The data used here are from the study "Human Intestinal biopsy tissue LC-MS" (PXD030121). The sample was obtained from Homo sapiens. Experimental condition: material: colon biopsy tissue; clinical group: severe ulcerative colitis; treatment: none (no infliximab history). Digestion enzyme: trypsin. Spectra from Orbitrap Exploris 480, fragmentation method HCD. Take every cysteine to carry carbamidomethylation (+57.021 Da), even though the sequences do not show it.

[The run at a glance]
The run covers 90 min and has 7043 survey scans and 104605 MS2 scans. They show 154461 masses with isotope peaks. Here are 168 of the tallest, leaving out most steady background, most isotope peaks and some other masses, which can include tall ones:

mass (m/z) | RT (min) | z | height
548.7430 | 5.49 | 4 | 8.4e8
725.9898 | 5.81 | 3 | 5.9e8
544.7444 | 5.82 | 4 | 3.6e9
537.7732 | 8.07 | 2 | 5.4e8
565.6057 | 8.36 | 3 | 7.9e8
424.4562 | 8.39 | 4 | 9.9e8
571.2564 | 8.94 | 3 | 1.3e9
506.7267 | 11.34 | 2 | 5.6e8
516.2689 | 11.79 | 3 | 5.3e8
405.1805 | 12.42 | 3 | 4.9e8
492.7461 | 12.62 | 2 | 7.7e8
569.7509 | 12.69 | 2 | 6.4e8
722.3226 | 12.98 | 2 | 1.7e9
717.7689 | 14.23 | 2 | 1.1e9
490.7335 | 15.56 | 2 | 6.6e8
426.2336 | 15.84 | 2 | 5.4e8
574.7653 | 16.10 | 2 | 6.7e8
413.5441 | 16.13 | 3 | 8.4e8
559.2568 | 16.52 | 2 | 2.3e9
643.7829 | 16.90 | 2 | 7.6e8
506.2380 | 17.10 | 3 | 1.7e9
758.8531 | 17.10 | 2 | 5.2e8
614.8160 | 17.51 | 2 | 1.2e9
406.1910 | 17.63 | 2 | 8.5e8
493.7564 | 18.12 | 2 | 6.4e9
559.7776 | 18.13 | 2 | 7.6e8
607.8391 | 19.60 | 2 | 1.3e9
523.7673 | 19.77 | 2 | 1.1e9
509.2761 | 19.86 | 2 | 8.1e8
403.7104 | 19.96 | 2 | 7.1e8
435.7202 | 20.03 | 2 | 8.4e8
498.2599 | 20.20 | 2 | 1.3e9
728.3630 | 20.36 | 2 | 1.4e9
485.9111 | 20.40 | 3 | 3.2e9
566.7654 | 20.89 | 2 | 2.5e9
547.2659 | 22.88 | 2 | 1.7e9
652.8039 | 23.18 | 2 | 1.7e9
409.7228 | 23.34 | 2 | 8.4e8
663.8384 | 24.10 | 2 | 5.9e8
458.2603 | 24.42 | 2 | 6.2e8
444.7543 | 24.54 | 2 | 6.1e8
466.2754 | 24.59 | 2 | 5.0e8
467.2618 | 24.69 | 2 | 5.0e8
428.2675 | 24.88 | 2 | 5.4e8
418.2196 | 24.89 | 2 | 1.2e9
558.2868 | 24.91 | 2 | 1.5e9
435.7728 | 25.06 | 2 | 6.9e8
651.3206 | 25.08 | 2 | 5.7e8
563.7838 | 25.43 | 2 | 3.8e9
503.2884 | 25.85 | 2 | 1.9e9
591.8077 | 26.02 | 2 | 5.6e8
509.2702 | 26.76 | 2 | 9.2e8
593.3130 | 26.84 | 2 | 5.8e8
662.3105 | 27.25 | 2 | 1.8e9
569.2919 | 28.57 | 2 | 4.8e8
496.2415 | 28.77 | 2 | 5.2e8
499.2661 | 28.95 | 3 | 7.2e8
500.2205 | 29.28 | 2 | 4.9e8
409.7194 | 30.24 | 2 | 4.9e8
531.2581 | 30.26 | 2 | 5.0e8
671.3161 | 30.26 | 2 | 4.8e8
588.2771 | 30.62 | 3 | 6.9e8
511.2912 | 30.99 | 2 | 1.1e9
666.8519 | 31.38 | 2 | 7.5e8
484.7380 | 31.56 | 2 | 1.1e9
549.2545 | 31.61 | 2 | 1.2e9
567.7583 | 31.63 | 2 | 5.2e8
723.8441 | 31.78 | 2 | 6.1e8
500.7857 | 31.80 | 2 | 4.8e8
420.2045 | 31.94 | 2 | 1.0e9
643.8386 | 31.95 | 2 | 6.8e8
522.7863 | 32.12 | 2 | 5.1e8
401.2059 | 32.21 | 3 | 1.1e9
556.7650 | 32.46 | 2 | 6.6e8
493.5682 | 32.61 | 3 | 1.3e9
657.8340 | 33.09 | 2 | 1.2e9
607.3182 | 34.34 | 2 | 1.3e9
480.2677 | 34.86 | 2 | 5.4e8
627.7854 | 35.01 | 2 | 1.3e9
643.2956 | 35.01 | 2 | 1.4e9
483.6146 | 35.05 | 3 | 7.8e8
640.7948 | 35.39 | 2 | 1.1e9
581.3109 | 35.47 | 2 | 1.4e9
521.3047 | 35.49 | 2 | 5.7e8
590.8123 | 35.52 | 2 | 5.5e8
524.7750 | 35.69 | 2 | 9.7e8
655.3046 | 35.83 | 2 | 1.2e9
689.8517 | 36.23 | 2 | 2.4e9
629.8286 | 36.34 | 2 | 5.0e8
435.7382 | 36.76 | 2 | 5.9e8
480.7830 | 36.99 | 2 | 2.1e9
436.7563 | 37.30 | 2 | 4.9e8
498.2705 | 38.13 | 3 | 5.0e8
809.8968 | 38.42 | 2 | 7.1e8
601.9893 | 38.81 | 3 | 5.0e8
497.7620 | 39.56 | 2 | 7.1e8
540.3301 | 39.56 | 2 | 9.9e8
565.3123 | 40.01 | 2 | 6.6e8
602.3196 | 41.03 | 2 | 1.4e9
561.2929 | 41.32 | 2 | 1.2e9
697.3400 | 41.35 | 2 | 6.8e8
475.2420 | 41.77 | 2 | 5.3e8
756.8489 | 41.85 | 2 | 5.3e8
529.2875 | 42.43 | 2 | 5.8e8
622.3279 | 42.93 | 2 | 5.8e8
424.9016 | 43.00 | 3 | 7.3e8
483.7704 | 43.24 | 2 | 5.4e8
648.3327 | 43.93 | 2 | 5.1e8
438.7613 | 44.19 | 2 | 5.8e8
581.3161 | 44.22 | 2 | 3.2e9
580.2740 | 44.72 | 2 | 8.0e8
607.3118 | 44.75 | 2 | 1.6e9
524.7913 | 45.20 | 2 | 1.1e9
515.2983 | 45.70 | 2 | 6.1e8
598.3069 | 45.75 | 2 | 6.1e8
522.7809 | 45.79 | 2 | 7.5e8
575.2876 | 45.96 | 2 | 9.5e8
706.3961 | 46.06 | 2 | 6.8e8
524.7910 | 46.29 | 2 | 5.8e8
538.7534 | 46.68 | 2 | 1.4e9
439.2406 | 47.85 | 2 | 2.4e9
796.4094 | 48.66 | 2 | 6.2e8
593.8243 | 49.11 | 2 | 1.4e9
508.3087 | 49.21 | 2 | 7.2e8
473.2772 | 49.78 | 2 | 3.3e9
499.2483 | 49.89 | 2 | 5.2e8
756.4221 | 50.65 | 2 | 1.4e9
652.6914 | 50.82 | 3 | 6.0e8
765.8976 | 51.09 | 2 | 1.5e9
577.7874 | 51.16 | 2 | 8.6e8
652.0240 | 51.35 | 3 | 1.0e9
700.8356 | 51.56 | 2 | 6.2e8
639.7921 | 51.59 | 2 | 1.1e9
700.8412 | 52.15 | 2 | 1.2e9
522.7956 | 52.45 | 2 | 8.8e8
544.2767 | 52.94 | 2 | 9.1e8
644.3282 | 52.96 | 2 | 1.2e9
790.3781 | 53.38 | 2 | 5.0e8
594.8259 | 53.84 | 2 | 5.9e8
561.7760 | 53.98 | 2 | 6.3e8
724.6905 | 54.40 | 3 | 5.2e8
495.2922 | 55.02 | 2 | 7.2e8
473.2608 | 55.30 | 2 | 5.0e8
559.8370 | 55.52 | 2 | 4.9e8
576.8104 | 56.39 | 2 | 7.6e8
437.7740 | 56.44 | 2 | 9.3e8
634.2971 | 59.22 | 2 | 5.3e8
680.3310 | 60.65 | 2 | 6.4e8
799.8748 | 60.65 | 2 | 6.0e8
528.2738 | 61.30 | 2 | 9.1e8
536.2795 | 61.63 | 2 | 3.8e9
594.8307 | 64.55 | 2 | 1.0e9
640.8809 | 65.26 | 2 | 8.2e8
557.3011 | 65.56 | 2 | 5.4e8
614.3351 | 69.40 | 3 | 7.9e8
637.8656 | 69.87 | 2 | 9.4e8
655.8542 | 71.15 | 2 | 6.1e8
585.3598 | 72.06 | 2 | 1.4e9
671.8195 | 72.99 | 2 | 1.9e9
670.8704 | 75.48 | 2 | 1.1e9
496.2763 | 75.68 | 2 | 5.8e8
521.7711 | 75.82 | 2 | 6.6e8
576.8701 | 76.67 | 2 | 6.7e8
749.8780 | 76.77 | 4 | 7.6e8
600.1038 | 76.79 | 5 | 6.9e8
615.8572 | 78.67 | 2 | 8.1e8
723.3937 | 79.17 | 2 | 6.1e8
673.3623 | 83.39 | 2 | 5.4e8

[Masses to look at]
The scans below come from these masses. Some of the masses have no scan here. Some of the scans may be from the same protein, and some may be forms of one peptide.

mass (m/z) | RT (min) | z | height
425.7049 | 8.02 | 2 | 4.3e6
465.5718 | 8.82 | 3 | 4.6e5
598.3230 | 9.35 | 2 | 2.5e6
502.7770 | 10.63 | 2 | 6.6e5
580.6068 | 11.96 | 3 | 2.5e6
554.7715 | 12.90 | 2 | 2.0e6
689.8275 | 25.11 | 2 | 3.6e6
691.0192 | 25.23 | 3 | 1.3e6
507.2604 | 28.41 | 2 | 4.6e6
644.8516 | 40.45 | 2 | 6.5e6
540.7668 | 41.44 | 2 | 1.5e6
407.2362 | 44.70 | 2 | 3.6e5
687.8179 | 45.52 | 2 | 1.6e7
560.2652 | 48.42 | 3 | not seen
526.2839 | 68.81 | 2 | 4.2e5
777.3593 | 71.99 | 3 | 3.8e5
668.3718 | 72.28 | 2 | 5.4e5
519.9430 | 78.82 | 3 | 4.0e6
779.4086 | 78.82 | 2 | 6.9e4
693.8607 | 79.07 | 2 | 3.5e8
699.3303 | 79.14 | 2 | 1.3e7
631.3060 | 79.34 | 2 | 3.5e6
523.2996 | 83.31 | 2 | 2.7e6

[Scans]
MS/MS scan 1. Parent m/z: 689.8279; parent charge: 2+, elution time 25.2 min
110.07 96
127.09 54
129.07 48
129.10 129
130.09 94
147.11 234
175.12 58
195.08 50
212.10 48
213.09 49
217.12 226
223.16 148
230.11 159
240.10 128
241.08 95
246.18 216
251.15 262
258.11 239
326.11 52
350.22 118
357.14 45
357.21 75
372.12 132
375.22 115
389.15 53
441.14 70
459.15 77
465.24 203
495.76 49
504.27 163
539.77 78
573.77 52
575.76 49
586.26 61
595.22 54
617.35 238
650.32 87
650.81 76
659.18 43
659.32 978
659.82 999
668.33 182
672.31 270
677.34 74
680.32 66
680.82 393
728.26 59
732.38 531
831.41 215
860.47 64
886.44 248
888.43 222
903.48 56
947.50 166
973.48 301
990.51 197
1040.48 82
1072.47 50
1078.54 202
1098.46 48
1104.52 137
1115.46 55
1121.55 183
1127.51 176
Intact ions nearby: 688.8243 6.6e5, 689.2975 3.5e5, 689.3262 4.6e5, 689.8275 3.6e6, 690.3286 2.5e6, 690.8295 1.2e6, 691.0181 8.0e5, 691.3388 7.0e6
Annotated peaks:
732.38 y6
680.82 precursor-H2O^2+
973.48 y8-NH3
886.44 y7-NH3
258.11 b2
617.35 y5
147.11 y1
246.18 y2
990.51 y8
1121.55 y9
504.27 y4
230.11 a2
1104.52 y9-NH3
372.12 b3-NH3
129.10 y1-H2O
240.10 b2-H2O
375.22 y3
241.08 b2-NH3
130.09 y1-NH3
459.15 b4-NH3
357.21 y3-H2O
903.48 y7
1115.46 b9-H2O
389.15 b3
495.76 y8^2+
Match: QEMSK(carb)DLEEVK
Confidence: fairly confident
From: Apolipoprotein A-I (APOA1, P02647)

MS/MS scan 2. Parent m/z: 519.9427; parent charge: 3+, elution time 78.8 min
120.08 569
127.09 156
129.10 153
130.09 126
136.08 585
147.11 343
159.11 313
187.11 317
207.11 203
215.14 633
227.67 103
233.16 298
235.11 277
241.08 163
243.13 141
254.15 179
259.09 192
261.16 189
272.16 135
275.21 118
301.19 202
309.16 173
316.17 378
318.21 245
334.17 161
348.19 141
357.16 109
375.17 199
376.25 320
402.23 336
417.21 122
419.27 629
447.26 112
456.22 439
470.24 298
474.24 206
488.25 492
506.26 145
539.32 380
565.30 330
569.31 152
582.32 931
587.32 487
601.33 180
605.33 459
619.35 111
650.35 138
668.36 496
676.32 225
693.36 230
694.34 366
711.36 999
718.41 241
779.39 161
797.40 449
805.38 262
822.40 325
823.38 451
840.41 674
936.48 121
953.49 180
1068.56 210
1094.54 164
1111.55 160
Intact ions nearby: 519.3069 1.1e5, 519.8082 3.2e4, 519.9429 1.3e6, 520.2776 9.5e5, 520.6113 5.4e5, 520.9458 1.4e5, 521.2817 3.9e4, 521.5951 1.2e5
Annotated peaks:
711.36 y5
582.32 y4
840.41 y6
215.14 internal LE-CO
419.27 y3
136.08 imm. Y
120.08 imm. F
587.32 b6-H2O
605.33 b6
823.38 y6-NH3
316.17 b3-H2O
694.34 y5-NH3
147.11 y1
402.23 y3-NH3
565.30 y4-NH3
822.40 y6-H2O
187.11 b2
159.11 a2
233.16 internal FL-CO
235.11 internal SF
318.21 y2
718.41 b7
693.36 y5-H2O
207.11 internal SF-CO
301.19 y2-NH3
259.09 internal EE
261.16 internal FL
953.49 y7
254.15 internal LSA-H2O
1094.54 y9-NH3
241.08 internal EE-H2O
334.17 b3
1111.55 y9
129.10 y1-H2O
348.19 internal SFL
243.13 internal LE
272.16 internal LSA
130.09 y1-NH3
447.26 b4
Match: VSFLSALEEYTK(carb)K
Confidence: fairly confident
From: Apolipoprotein A-I (APOA1, P02647)

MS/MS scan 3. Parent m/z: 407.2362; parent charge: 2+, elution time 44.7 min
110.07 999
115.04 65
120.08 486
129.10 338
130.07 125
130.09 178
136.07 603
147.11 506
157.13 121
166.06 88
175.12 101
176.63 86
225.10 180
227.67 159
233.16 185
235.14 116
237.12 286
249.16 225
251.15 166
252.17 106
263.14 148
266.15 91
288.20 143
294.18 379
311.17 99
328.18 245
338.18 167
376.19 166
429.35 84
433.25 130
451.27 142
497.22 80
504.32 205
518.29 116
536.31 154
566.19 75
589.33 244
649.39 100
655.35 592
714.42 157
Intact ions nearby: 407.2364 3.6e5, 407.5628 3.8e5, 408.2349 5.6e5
Annotated peaks: nothing assigned
Match: no confident match

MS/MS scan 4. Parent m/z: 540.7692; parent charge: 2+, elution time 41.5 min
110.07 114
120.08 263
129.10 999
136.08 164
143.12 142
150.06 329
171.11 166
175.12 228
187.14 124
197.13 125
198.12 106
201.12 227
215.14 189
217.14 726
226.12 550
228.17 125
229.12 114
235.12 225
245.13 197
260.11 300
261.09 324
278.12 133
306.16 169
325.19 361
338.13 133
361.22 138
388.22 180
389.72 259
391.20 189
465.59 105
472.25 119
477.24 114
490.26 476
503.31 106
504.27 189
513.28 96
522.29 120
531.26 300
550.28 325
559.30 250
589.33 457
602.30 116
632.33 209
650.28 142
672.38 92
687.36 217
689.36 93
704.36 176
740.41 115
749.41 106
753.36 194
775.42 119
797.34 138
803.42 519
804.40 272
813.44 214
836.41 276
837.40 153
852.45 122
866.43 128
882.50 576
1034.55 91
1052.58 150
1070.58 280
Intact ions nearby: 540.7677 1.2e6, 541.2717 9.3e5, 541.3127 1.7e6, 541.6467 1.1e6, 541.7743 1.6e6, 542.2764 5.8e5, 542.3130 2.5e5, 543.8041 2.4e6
Annotated peaks:
217.14 a2
226.12 internal APG
803.42 b8
325.19 internal APGV
150.06 y1
550.28 b5
261.09 y2-NH3
531.26 y5
260.11 y2-H2O
836.41 y8
559.30 internal PHAPGV
245.13 b2
704.36 b7
306.16 internal PHA
278.12 y2
522.29 a5
775.42 a8
602.30 y6
110.07 imm. H
Match: MLPHAPGVQM
Confidence: confident
From: Histone deacetylase 1 (HDAC1, Q13547) (or a close relative)

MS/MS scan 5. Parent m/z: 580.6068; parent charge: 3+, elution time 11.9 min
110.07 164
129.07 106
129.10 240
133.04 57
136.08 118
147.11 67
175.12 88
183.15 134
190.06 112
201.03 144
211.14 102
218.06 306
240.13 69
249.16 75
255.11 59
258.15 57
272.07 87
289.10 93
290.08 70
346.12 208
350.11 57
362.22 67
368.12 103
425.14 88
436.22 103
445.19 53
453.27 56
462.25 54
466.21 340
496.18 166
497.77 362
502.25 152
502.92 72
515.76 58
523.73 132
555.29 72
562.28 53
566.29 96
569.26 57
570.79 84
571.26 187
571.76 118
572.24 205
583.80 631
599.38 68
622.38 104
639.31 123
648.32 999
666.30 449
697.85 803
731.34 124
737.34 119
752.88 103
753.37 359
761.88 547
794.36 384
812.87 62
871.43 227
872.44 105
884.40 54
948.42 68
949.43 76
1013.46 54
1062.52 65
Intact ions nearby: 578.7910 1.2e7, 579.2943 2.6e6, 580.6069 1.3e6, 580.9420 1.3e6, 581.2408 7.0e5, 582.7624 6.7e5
Annotated peaks:
648.32 y12^2+
697.85 y13^2+
583.80 y11^2+
761.88 y14^2+
497.77 y9^2+
753.37 y14-NH3^2+
218.06 b2
346.12 b3
639.31 y12-H2O^2+
190.06 a2
622.38 y5
752.88 y14-H2O^2+
289.10 internal CQ
175.12 y1
555.29 y10^2+
362.22 y6^2+
133.04 imm. C(cam)
462.25 y8^2+
445.19 b4
Match: GCQVEGDAAETPPRPR
Confidence: confident
From: Dual specificity mitogen-activated protein kinase kinase 1 (MAP2K1, Q02750)

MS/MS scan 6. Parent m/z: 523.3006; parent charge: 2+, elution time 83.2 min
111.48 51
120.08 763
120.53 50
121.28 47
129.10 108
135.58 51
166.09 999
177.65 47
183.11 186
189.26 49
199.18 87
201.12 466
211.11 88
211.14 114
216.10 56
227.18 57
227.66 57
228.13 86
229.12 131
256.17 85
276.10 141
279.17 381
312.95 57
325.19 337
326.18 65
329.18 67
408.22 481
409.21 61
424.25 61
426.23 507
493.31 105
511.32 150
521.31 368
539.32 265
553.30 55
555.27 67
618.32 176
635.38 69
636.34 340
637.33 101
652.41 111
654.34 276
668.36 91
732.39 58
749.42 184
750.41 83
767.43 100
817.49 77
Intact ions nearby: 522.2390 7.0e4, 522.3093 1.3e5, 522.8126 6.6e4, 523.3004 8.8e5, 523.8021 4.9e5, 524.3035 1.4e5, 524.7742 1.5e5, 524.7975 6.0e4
Annotated peaks:
166.09 y1
120.08 imm. F
426.23 internal PLNT
201.12 a2
279.17 y2
636.34 b6-H2O
325.19 internal PLN
654.34 b6
539.32 internal PLNTI
749.42 b7-H2O
229.12 b2
211.14 internal PL
652.41 internal PLNTII
637.33 b6-NH3
767.43 b7
211.11 b2-H2O
199.18 internal II-CO
228.13 internal LN
750.41 b7-NH3
817.49 y7
329.18 internal LNT
424.25 internal VPLN
227.18 internal II
216.10 internal NT
553.30 b5
Match: EVPLNTIIF
Confidence: confident
From: Antithrombin-III (SERPINC1, P01008)

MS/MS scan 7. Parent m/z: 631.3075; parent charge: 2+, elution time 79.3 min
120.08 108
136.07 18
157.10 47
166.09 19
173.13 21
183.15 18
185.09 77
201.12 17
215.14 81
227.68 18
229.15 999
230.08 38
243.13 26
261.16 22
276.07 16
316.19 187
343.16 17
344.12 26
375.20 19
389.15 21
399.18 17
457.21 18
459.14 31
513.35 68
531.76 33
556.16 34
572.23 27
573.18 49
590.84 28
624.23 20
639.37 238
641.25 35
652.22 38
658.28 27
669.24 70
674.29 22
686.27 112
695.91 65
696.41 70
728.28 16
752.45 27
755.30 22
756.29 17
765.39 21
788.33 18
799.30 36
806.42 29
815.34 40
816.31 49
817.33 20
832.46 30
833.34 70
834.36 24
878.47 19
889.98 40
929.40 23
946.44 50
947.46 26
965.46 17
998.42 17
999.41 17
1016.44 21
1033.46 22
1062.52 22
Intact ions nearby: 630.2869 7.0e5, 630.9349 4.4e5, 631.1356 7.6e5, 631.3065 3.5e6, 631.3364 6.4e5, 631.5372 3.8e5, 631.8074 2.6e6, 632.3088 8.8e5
Annotated peaks:
229.15 y2
316.19 y3
686.27 b6
120.08 imm. F
185.09 internal SP
833.34 b7
669.24 b6-NH3
573.18 b5
816.31 b7-NH3
157.10 internal SP-CO
815.34 b7-H2O
230.08 b2
556.16 b5-NH3
459.14 b4
658.28 a6
344.12 b3
929.40 b8-NH3
1033.46 b9
261.16 internal IF
173.13 internal LS-CO
1016.44 b9-NH3
375.20 internal NIF
201.12 internal LS
343.16 internal DNI
Match: NDNDNIFLSPL
Confidence: confident
From: Antithrombin-III (SERPINC1, P01008)

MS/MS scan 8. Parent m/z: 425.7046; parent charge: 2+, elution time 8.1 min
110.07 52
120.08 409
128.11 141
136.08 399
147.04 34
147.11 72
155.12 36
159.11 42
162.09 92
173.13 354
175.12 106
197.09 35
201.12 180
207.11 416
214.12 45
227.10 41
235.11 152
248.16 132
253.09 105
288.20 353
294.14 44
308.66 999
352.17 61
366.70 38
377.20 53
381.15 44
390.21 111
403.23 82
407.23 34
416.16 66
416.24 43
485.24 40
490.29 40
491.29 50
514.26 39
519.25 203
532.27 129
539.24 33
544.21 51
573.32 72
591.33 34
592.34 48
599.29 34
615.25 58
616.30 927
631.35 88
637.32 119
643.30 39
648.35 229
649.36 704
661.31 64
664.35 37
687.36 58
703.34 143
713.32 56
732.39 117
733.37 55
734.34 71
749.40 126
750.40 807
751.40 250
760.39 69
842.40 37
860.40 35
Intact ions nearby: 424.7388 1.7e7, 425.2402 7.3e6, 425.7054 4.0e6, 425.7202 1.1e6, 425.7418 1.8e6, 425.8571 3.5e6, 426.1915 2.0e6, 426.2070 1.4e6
Annotated peaks:
308.66 y5^2+
616.30 y5
207.11 a2
120.08 imm. F
519.25 y4
235.11 b2
703.34 y6
390.21 y3
175.12 y1
352.17 y6^2+
Match: FSPENTR
Confidence: fairly confident
From: Antithrombin-III (SERPINC1, P01008)
Likely co-fragmented peptide: YDHQAEEDLR (3+, m/z 425.86): y2 288.20, y3 403.23, b3 416.16, y4 532.27, b4 544.21, b5 615.25, y5 661.31

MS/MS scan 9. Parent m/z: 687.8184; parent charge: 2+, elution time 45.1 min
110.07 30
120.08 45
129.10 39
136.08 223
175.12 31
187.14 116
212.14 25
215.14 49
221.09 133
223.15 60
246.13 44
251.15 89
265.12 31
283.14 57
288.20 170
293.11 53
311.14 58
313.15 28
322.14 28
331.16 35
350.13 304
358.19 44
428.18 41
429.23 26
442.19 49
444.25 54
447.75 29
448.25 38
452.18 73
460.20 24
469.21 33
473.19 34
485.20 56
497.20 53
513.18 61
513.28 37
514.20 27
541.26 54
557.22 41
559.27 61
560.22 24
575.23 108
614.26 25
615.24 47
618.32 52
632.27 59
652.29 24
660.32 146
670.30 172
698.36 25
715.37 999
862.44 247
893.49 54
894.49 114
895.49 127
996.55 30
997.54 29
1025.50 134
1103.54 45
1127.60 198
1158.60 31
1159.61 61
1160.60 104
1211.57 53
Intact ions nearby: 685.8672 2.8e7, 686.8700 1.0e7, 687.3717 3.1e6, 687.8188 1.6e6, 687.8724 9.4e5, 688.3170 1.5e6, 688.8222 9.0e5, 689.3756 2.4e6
Annotated peaks:
715.37 y7
350.13 b3
862.44 y8
136.08 imm. Y
288.20 y2
1025.50 y9
221.09 b2
311.14 internal YF
283.14 internal YF-CO
541.26 internal PGTGDL
497.20 internal GEYF
293.11 internal EY
1211.57 y11
618.32 y6
120.08 imm. F
358.19 y7^2+
428.18 internal PGTGD
175.12 y1
265.12 internal EY-CO
313.15 internal PGTG
322.14 a3
Match: YGEYFPGTGDLR
Confidence: confident
From: Histone deacetylase 1 (HDAC1, Q13547) (or a close relative)

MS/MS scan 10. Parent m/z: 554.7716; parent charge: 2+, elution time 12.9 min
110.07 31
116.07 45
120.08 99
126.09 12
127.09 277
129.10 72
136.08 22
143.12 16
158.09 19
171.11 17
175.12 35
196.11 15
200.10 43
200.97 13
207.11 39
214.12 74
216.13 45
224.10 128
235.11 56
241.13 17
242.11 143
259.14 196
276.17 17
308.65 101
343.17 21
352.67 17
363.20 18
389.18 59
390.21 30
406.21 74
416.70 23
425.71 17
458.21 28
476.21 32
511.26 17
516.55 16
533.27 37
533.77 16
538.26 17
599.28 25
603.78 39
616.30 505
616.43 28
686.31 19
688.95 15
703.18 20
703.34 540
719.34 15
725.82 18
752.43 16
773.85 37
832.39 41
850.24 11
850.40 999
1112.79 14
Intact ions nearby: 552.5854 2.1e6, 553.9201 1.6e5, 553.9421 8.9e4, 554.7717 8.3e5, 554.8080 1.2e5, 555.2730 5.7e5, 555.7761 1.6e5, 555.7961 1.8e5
Against scan 8, this peptide measures about 258.13 Da heavier. The peaks in common include scan 8's y1, y3, y5, y5^2+ and y6.
Annotated peaks:
850.40 y7
703.34 y6
616.30 y5
259.14 b2
242.11 b2-NH3
308.65 y5^2+
120.08 imm. F
406.21 b3
389.18 b3-NH3
235.11 internal FS
832.39 y7-H2O
207.11 internal FS-CO
175.12 y1
476.21 b4-NH3
390.21 y3
599.28 y5-NH3
416.70 y7-H2O^2+
158.09 y1-NH3
686.31 y6-NH3
241.13 b2-H2O
511.26 y8^2+
425.71 y7^2+
276.17 y2
719.34 b6
Match: SK(carb)FSPENTR
Confidence: fairly confident
From: Antithrombin-III (SERPINC1, P01008)

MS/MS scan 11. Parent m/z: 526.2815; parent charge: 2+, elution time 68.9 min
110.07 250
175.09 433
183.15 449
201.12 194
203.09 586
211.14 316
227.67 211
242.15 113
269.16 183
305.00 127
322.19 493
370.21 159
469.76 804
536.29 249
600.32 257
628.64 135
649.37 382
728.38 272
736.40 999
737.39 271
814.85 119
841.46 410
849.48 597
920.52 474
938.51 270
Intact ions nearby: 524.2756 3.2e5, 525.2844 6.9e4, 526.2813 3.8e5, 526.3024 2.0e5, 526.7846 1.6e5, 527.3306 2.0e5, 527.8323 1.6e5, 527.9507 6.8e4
Annotated peaks:
736.40 y6
849.48 y7
203.09 b2
322.19 y2
920.52 y8
175.09 a2
649.37 y5
536.29 y4
201.12 internal LS
Match: MALSIVDFR
Confidence: confident
From: Endonuclease/exonuclease/phosphatase family domain-containing protein 1 (EEPD1, Q7L9B9)

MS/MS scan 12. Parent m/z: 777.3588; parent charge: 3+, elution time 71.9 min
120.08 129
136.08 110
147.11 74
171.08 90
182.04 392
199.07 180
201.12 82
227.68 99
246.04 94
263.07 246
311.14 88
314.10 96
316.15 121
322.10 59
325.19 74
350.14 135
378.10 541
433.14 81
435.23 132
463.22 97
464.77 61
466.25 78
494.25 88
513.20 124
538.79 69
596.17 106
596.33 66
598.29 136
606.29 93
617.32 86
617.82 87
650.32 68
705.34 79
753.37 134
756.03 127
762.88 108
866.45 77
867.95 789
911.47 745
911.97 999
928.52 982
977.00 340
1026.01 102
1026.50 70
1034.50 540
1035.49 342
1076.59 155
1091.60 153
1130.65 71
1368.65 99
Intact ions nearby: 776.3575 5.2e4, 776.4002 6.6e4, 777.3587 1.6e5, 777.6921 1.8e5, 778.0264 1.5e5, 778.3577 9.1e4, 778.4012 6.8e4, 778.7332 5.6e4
Annotated peaks:
911.97 y15^2+ M+1
867.95 y14^2+
911.47 y15^2+
378.10 b3
1034.50 y17^2+
977.00 y16^2+
263.07 b2
199.07 b2-CH4SO
753.37 y6
120.08 imm. F
756.03 precursor-CH4SO^3+
136.08 imm. Y
762.88 y12^2+
596.17 b5
1368.65 y11
314.10 b3-CH4SO
606.29 y5
866.45 y7
147.11 y1
Match: DM(ox)DMSPLRPQNYLFGCELK
Confidence: confident
From: Nucleophosmin (NPM1, P06748)

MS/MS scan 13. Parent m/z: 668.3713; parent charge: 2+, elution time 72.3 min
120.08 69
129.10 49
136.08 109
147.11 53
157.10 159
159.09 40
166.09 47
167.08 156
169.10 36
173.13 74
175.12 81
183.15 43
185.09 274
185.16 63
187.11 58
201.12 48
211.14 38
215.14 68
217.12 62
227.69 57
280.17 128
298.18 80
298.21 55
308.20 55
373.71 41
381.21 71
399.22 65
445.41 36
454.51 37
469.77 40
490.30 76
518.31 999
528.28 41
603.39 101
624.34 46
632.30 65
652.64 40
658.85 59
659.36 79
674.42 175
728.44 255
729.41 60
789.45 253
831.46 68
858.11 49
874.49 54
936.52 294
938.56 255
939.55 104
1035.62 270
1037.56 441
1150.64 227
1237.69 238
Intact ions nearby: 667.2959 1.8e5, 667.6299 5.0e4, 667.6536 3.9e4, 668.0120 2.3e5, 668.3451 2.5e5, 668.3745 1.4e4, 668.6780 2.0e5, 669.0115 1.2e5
Annotated peaks: nothing assigned
Match: no peptide assigned

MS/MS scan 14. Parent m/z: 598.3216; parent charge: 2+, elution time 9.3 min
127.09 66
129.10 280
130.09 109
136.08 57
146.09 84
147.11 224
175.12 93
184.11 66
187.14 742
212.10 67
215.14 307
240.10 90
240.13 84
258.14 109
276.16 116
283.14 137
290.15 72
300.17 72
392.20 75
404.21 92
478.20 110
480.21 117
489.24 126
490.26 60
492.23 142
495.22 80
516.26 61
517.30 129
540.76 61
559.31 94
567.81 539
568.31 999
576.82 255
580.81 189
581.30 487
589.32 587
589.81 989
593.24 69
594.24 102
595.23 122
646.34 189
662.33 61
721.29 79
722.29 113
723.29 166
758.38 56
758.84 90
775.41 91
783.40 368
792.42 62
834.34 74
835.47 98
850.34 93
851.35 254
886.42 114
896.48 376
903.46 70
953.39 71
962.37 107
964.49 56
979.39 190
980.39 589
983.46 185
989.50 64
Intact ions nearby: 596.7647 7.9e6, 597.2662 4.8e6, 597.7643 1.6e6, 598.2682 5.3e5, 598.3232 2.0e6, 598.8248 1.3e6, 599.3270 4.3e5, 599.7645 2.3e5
Annotated peaks:
589.81 precursor-NH3^2+
589.32 precursor-H2O^2+
896.48 y7
783.40 y6
129.10 y1-H2O
147.11 y1
646.34 y5
283.14 b2-NH3
517.30 y4
276.16 y2
258.14 y2-H2O
130.09 y1-NH3
404.21 y3
775.41 b6-NH3
392.20 y6^2+
300.17 b2
903.46 b7-NH3
516.26 b8-H2O^2+
662.33 b5-NH3
Match: QK(carb)LHELQEK
Confidence: fairly confident
From: Apolipoprotein A-I (APOA1, P02647)

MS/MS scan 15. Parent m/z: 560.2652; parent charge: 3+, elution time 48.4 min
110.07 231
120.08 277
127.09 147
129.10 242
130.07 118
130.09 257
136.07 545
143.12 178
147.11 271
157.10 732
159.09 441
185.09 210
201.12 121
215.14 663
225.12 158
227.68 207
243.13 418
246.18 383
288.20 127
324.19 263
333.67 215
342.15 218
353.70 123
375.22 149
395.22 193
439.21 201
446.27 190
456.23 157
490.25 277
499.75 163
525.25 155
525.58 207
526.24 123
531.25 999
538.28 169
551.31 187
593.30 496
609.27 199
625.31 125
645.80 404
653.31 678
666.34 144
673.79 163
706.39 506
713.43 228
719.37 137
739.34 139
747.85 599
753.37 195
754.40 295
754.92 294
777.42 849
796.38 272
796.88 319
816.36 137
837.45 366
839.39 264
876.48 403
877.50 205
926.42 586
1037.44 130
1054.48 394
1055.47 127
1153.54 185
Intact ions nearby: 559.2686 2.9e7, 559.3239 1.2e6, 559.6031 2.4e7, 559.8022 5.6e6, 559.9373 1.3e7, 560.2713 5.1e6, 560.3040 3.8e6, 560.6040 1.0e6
Annotated peaks:
531.25 y13^3+
157.10 a2
653.31 y5
747.85 y12^2+
926.42 y7
136.07 imm. Y
159.09 imm. W
645.80 y10^2+
1054.48 y8
246.18 y2
796.88 y13^2+ M+1
120.08 imm. F
490.25 y4
796.38 y13^2+
147.11 y1
839.39 y6
130.09 y1-NH3
129.10 y1-H2O
110.07 imm. H
342.15 internal GFH
185.09 b2
439.21 internal PGFH
753.37 b7
1153.54 y9
538.28 internal PGFHV
375.22 y3
739.34 y12-NH3^2+
1037.44 y8-NH3
625.31 b6
526.24 b5
Match: SPGFHVQSWYDEVK
Confidence: confident
From: Cysteine-rich secretory protein LCCL domain-containing 2 (CRISPLD2, Q9H0B8)

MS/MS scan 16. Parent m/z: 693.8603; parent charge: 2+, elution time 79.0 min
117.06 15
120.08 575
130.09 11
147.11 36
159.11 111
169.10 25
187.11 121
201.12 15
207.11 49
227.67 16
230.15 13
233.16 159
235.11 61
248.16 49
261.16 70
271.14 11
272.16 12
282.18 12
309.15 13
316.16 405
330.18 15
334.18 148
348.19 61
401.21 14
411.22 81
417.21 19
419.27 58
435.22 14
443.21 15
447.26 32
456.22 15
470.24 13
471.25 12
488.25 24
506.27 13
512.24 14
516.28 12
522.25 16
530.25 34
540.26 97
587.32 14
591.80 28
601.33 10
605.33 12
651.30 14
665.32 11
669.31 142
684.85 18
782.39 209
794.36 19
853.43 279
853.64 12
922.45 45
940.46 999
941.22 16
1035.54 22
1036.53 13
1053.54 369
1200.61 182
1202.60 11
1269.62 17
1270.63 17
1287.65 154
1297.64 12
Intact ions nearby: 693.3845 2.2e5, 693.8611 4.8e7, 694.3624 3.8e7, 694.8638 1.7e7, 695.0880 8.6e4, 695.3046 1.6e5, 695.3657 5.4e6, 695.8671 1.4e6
Compared with scan 2, the neutral mass is about 171.10 Da lighter. Recurring here: scan 2's b2, b3, b4, b6 and y1. Shifted by that mass: scan 2's y3 to 248.16 (y2 here), y4 to 411.22 (y3 here), y5 to 540.26 (y4 here), y6 to 669.31 (y5 here), y7 to 782.39 (y6 here).
Annotated peaks:
940.46 y8
120.08 imm. F
316.16 b3-H2O
1053.54 y9
853.43 y7
782.39 y6
1200.61 y10
233.16 internal FL-CO
1287.65 y11
334.18 b3
669.31 y5
187.11 b2
159.11 a2
540.26 y4
411.22 y3
261.16 internal FL
235.11 internal SF
348.19 internal SFL
248.16 y2
207.11 internal SF-CO
922.45 y8-H2O
147.11 y1
447.26 b4
591.80 y10-H2O^2+
169.10 b2-H2O
1035.54 y9-H2O
684.85 precursor-H2O^2+
522.25 y4-H2O
443.21 internal ALEE
201.12 internal LS
330.18 internal SFL-H2O
651.30 y5-H2O
435.22 internal SFLS
587.32 b6-H2O
230.15 y2-H2O
1036.53 y9-NH3
605.33 b6
516.28 b5-H2O
272.16 internal LSA
130.09 y1-NH3
Match: VSFLSALEEYTK
Confidence: confident
From: Apolipoprotein A-I (APOA1, P02647)

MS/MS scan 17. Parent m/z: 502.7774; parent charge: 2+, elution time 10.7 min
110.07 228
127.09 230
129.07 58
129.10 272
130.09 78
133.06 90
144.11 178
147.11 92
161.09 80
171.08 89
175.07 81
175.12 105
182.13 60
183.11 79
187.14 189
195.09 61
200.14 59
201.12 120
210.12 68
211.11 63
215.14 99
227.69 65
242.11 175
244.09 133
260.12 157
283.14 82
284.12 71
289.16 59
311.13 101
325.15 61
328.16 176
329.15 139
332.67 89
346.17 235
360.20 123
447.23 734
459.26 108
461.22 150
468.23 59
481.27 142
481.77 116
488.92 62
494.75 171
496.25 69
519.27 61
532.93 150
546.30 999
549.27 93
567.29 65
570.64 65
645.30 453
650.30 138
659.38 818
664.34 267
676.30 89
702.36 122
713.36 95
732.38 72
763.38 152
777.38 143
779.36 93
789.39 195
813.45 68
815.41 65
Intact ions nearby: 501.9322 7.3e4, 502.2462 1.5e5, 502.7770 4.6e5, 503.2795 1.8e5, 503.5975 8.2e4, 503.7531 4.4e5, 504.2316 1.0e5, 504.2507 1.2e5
Annotated peaks:
546.30 y5
659.38 y6
447.23 y4
346.17 b3
328.16 b3-H2O
329.15 b3-NH3
360.20 y3
459.26 b4
175.12 y1
175.07 b2
813.45 y7-NH3
289.16 y2
Match: SSK(carb)LVSANR
Confidence: fairly confident
From: Antithrombin-III (SERPINC1, P01008)

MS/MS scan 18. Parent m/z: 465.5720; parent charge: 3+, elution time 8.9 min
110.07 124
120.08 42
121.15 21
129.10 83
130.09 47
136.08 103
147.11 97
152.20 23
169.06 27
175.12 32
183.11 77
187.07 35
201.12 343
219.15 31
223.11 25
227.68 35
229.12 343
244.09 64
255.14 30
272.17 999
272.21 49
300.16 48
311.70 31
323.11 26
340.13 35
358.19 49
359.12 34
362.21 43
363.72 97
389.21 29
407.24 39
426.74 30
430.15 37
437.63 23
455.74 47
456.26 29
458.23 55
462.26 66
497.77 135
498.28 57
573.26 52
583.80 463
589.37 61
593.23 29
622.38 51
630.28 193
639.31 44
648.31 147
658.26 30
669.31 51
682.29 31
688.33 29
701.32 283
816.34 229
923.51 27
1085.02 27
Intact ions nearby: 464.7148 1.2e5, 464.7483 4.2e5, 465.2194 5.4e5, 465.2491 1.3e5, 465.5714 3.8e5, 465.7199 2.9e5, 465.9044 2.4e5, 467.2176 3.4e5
Relative to scan 5, this peptide measures about 345.10 Da lighter. Shared peaks include scan 5's y1, y5, y6^2+, y8^2+, y9^2+, y11^2+ and y12^2+.
Annotated peaks:
272.17 y2
583.80 y11^2+
201.12 a2
229.12 b2
648.31 y12^2+
497.77 y9^2+
462.26 y8^2+
244.09 internal GDA
622.38 y5
639.31 y12-H2O^2+
362.21 y6^2+
187.07 internal EG
175.12 y1
311.70 y5^2+
255.14 y2-NH3
426.74 y7^2+
169.06 internal EG-H2O
923.51 y8
Match: VEGDAAETPPRPR
Confidence: confident
From: Dual specificity mitogen-activated protein kinase kinase 1 (MAP2K1, Q02750)

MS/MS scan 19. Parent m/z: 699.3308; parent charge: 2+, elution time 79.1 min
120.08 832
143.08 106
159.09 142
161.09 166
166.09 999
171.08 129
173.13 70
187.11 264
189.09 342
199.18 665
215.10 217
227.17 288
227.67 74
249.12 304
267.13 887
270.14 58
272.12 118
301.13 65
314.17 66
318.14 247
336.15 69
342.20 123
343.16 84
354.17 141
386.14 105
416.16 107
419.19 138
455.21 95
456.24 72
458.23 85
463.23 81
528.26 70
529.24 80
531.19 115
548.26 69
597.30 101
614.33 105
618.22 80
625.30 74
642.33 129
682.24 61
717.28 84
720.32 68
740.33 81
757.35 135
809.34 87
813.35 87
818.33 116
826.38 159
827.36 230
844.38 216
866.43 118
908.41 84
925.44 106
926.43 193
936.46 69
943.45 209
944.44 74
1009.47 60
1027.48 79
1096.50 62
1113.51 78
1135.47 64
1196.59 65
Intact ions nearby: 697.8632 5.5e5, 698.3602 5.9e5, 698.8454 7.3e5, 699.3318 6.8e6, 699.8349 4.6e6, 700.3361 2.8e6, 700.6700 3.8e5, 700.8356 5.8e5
Annotated peaks:
166.09 y1
267.13 y2
120.08 imm. F
199.18 a2
189.09 internal TS
249.12 y2-H2O
227.17 b2
187.11 internal SV
827.36 b7-NH3
844.38 b7
943.45 b8
926.43 b8-NH3
161.09 internal TS-CO
826.38 b7-H2O
159.09 imm. W
354.17 y3
757.35 b6
171.08 internal TS-H2O
642.33 b5
342.20 b3
531.19 internal DNWD
416.16 internal DNW
925.44 b8-H2O
614.33 a5
455.21 y4
343.16 internal LDN
740.33 b6-NH3
529.24 internal LDNW
1027.48 b9-NH3
1113.51 b10-H2O
625.30 b5-NH3
456.24 b4
336.15 y3-H2O
301.13 internal NW
Match: LLDNWDSVTSTF
Confidence: confident
From: Apolipoprotein A-I (APOA1, P02647)

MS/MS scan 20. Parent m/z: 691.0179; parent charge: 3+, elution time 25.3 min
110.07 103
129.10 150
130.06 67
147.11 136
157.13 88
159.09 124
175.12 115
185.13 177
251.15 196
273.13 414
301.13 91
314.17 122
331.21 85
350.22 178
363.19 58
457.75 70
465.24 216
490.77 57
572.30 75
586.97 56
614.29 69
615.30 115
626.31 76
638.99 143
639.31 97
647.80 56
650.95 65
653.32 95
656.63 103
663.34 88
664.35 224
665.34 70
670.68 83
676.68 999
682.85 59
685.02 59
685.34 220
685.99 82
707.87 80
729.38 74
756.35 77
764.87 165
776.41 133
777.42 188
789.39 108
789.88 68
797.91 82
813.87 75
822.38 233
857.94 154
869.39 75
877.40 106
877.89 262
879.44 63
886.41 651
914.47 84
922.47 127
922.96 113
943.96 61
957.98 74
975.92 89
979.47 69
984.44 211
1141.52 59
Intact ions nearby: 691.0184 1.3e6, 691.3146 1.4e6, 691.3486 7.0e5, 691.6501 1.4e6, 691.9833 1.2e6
Annotated peaks:
664.35 y6
777.42 y7
185.13 b2
129.10 y1-H2O
147.11 y1
314.17 b3
789.39 b14-H2O^2+
110.07 imm. H
653.32 y17^3+
157.13 a2
797.91 y14^2+
729.38 y13^2+
457.75 y8^2+
614.29 b5
789.88 b14-NH3^2+
879.44 y15^2+
943.96 y16^2+
685.02 precursor-H2O^3+
363.19 y3
647.80 b11^2+
Match: LAEYHAK(carb)ATEHLSTLSEK
Confidence: leaning
From: Apolipoprotein A-I (APOA1, P02647), if the peptide is right

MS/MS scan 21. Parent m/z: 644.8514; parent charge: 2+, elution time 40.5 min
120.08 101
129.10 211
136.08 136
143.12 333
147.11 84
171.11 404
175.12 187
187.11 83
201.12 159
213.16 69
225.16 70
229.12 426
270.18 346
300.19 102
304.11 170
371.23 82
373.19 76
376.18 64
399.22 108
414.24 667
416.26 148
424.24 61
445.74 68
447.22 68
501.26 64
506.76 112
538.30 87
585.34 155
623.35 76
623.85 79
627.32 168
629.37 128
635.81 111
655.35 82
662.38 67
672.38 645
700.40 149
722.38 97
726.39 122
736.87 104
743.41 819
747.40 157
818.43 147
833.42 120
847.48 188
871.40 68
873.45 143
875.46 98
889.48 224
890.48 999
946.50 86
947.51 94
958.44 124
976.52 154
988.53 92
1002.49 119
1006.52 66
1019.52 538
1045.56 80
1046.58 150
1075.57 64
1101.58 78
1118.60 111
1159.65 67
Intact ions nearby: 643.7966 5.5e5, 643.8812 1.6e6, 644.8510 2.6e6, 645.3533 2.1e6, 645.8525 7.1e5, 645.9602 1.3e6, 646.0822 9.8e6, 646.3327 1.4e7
Annotated peaks:
890.48 y8
743.41 y7
414.24 y4
672.38 y6
1019.52 y9
229.12 internal VE
171.11 b2
270.18 b3
143.12 a2
175.12 y1
201.12 internal VE-CO
585.34 y5
873.45 y8-NH3
726.39 y7-NH3
1002.49 y9-NH3
1118.60 y10
399.22 b4
120.08 imm. F
875.46 b8
371.23 a4
655.35 y6-NH3
213.16 internal IV
445.74 y8^2+
447.22 internal VEFA
501.26 y9-H2O^2+
376.18 internal VEF
Match: GIVEFASK(carb)PAAR
Confidence: fairly confident
From: Splicing factor, proline- and glutamine-rich (SFPQ, P23246)

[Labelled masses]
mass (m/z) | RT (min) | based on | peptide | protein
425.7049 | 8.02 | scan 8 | FSPENTR | SERPINC1
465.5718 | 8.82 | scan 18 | VEGDAAETPPRPR | MAP2K1
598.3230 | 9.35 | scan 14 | QK(carb)LHELQEK | APOA1
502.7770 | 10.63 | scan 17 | SSK(carb)LVSANR | SERPINC1
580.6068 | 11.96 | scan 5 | GCQVEGDAAETPPRPR | MAP2K1
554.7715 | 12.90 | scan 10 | SK(carb)FSPENTR | SERPINC1
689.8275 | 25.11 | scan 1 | QEMSK(carb)DLEEVK | APOA1
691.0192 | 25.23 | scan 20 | LAEYHAK(carb)ATEHLSTLSEK (uncertain) | APOA1, if the peptide is right
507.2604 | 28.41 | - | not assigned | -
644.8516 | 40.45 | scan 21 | GIVEFASK(carb)PAAR | SFPQ
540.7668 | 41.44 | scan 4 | MLPHAPGVQM | HDAC1 (or a close relative)
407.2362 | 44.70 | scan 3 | not assigned | -
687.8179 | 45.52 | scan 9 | YGEYFPGTGDLR | HDAC1 (or a close relative)
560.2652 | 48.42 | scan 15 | SPGFHVQSWYDEVK | CRISPLD2
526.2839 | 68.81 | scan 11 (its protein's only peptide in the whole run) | MALSIVDFR | EEPD1 (rests on one peptide)
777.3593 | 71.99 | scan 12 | DM(ox)DMSPLRPQNYLFGCELK | NPM1
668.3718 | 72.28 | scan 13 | not assigned | -
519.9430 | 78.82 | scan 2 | VSFLSALEEYTK(carb)K | APOA1
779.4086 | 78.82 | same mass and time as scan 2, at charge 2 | VSFLSALEEYTK(carb)K | APOA1
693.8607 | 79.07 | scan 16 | VSFLSALEEYTK | APOA1
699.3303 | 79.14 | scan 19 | LLDNWDSVTSTF | APOA1
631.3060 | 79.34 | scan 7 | NDNDNIFLSPL | SERPINC1
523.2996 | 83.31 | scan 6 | EVPLNTIIF | SERPINC1

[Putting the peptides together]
- Scans 1, 2, 14, 16 and 19: 5 peptides of Apolipoprotein A-I (APOA1, P02647). These scans cover residues 70-81, 108-118, 156-164 and 251-263 of its 267 residues. Scan 20 may belong here too.
- Scans 4 and 9: 2 peptides of Histone deacetylase 1 (HDAC1, Q13547). These scans cover residues 201-212 and 372-381 of its 482 residues. Each could also come from a close relative.
- Scans 5 and 18: 2 peptides of Dual specificity mitogen-activated protein kinase kinase 1 (MAP2K1, Q02750). These scans cover residues 276-291 of its 393 residues.
- Scans 6, 7, 8, 10 and 17: 5 peptides of Antithrombin-III (SERPINC1, P01008). These scans cover residues 103-113, 169-177, 259-267 and 446-454 of its 464 residues.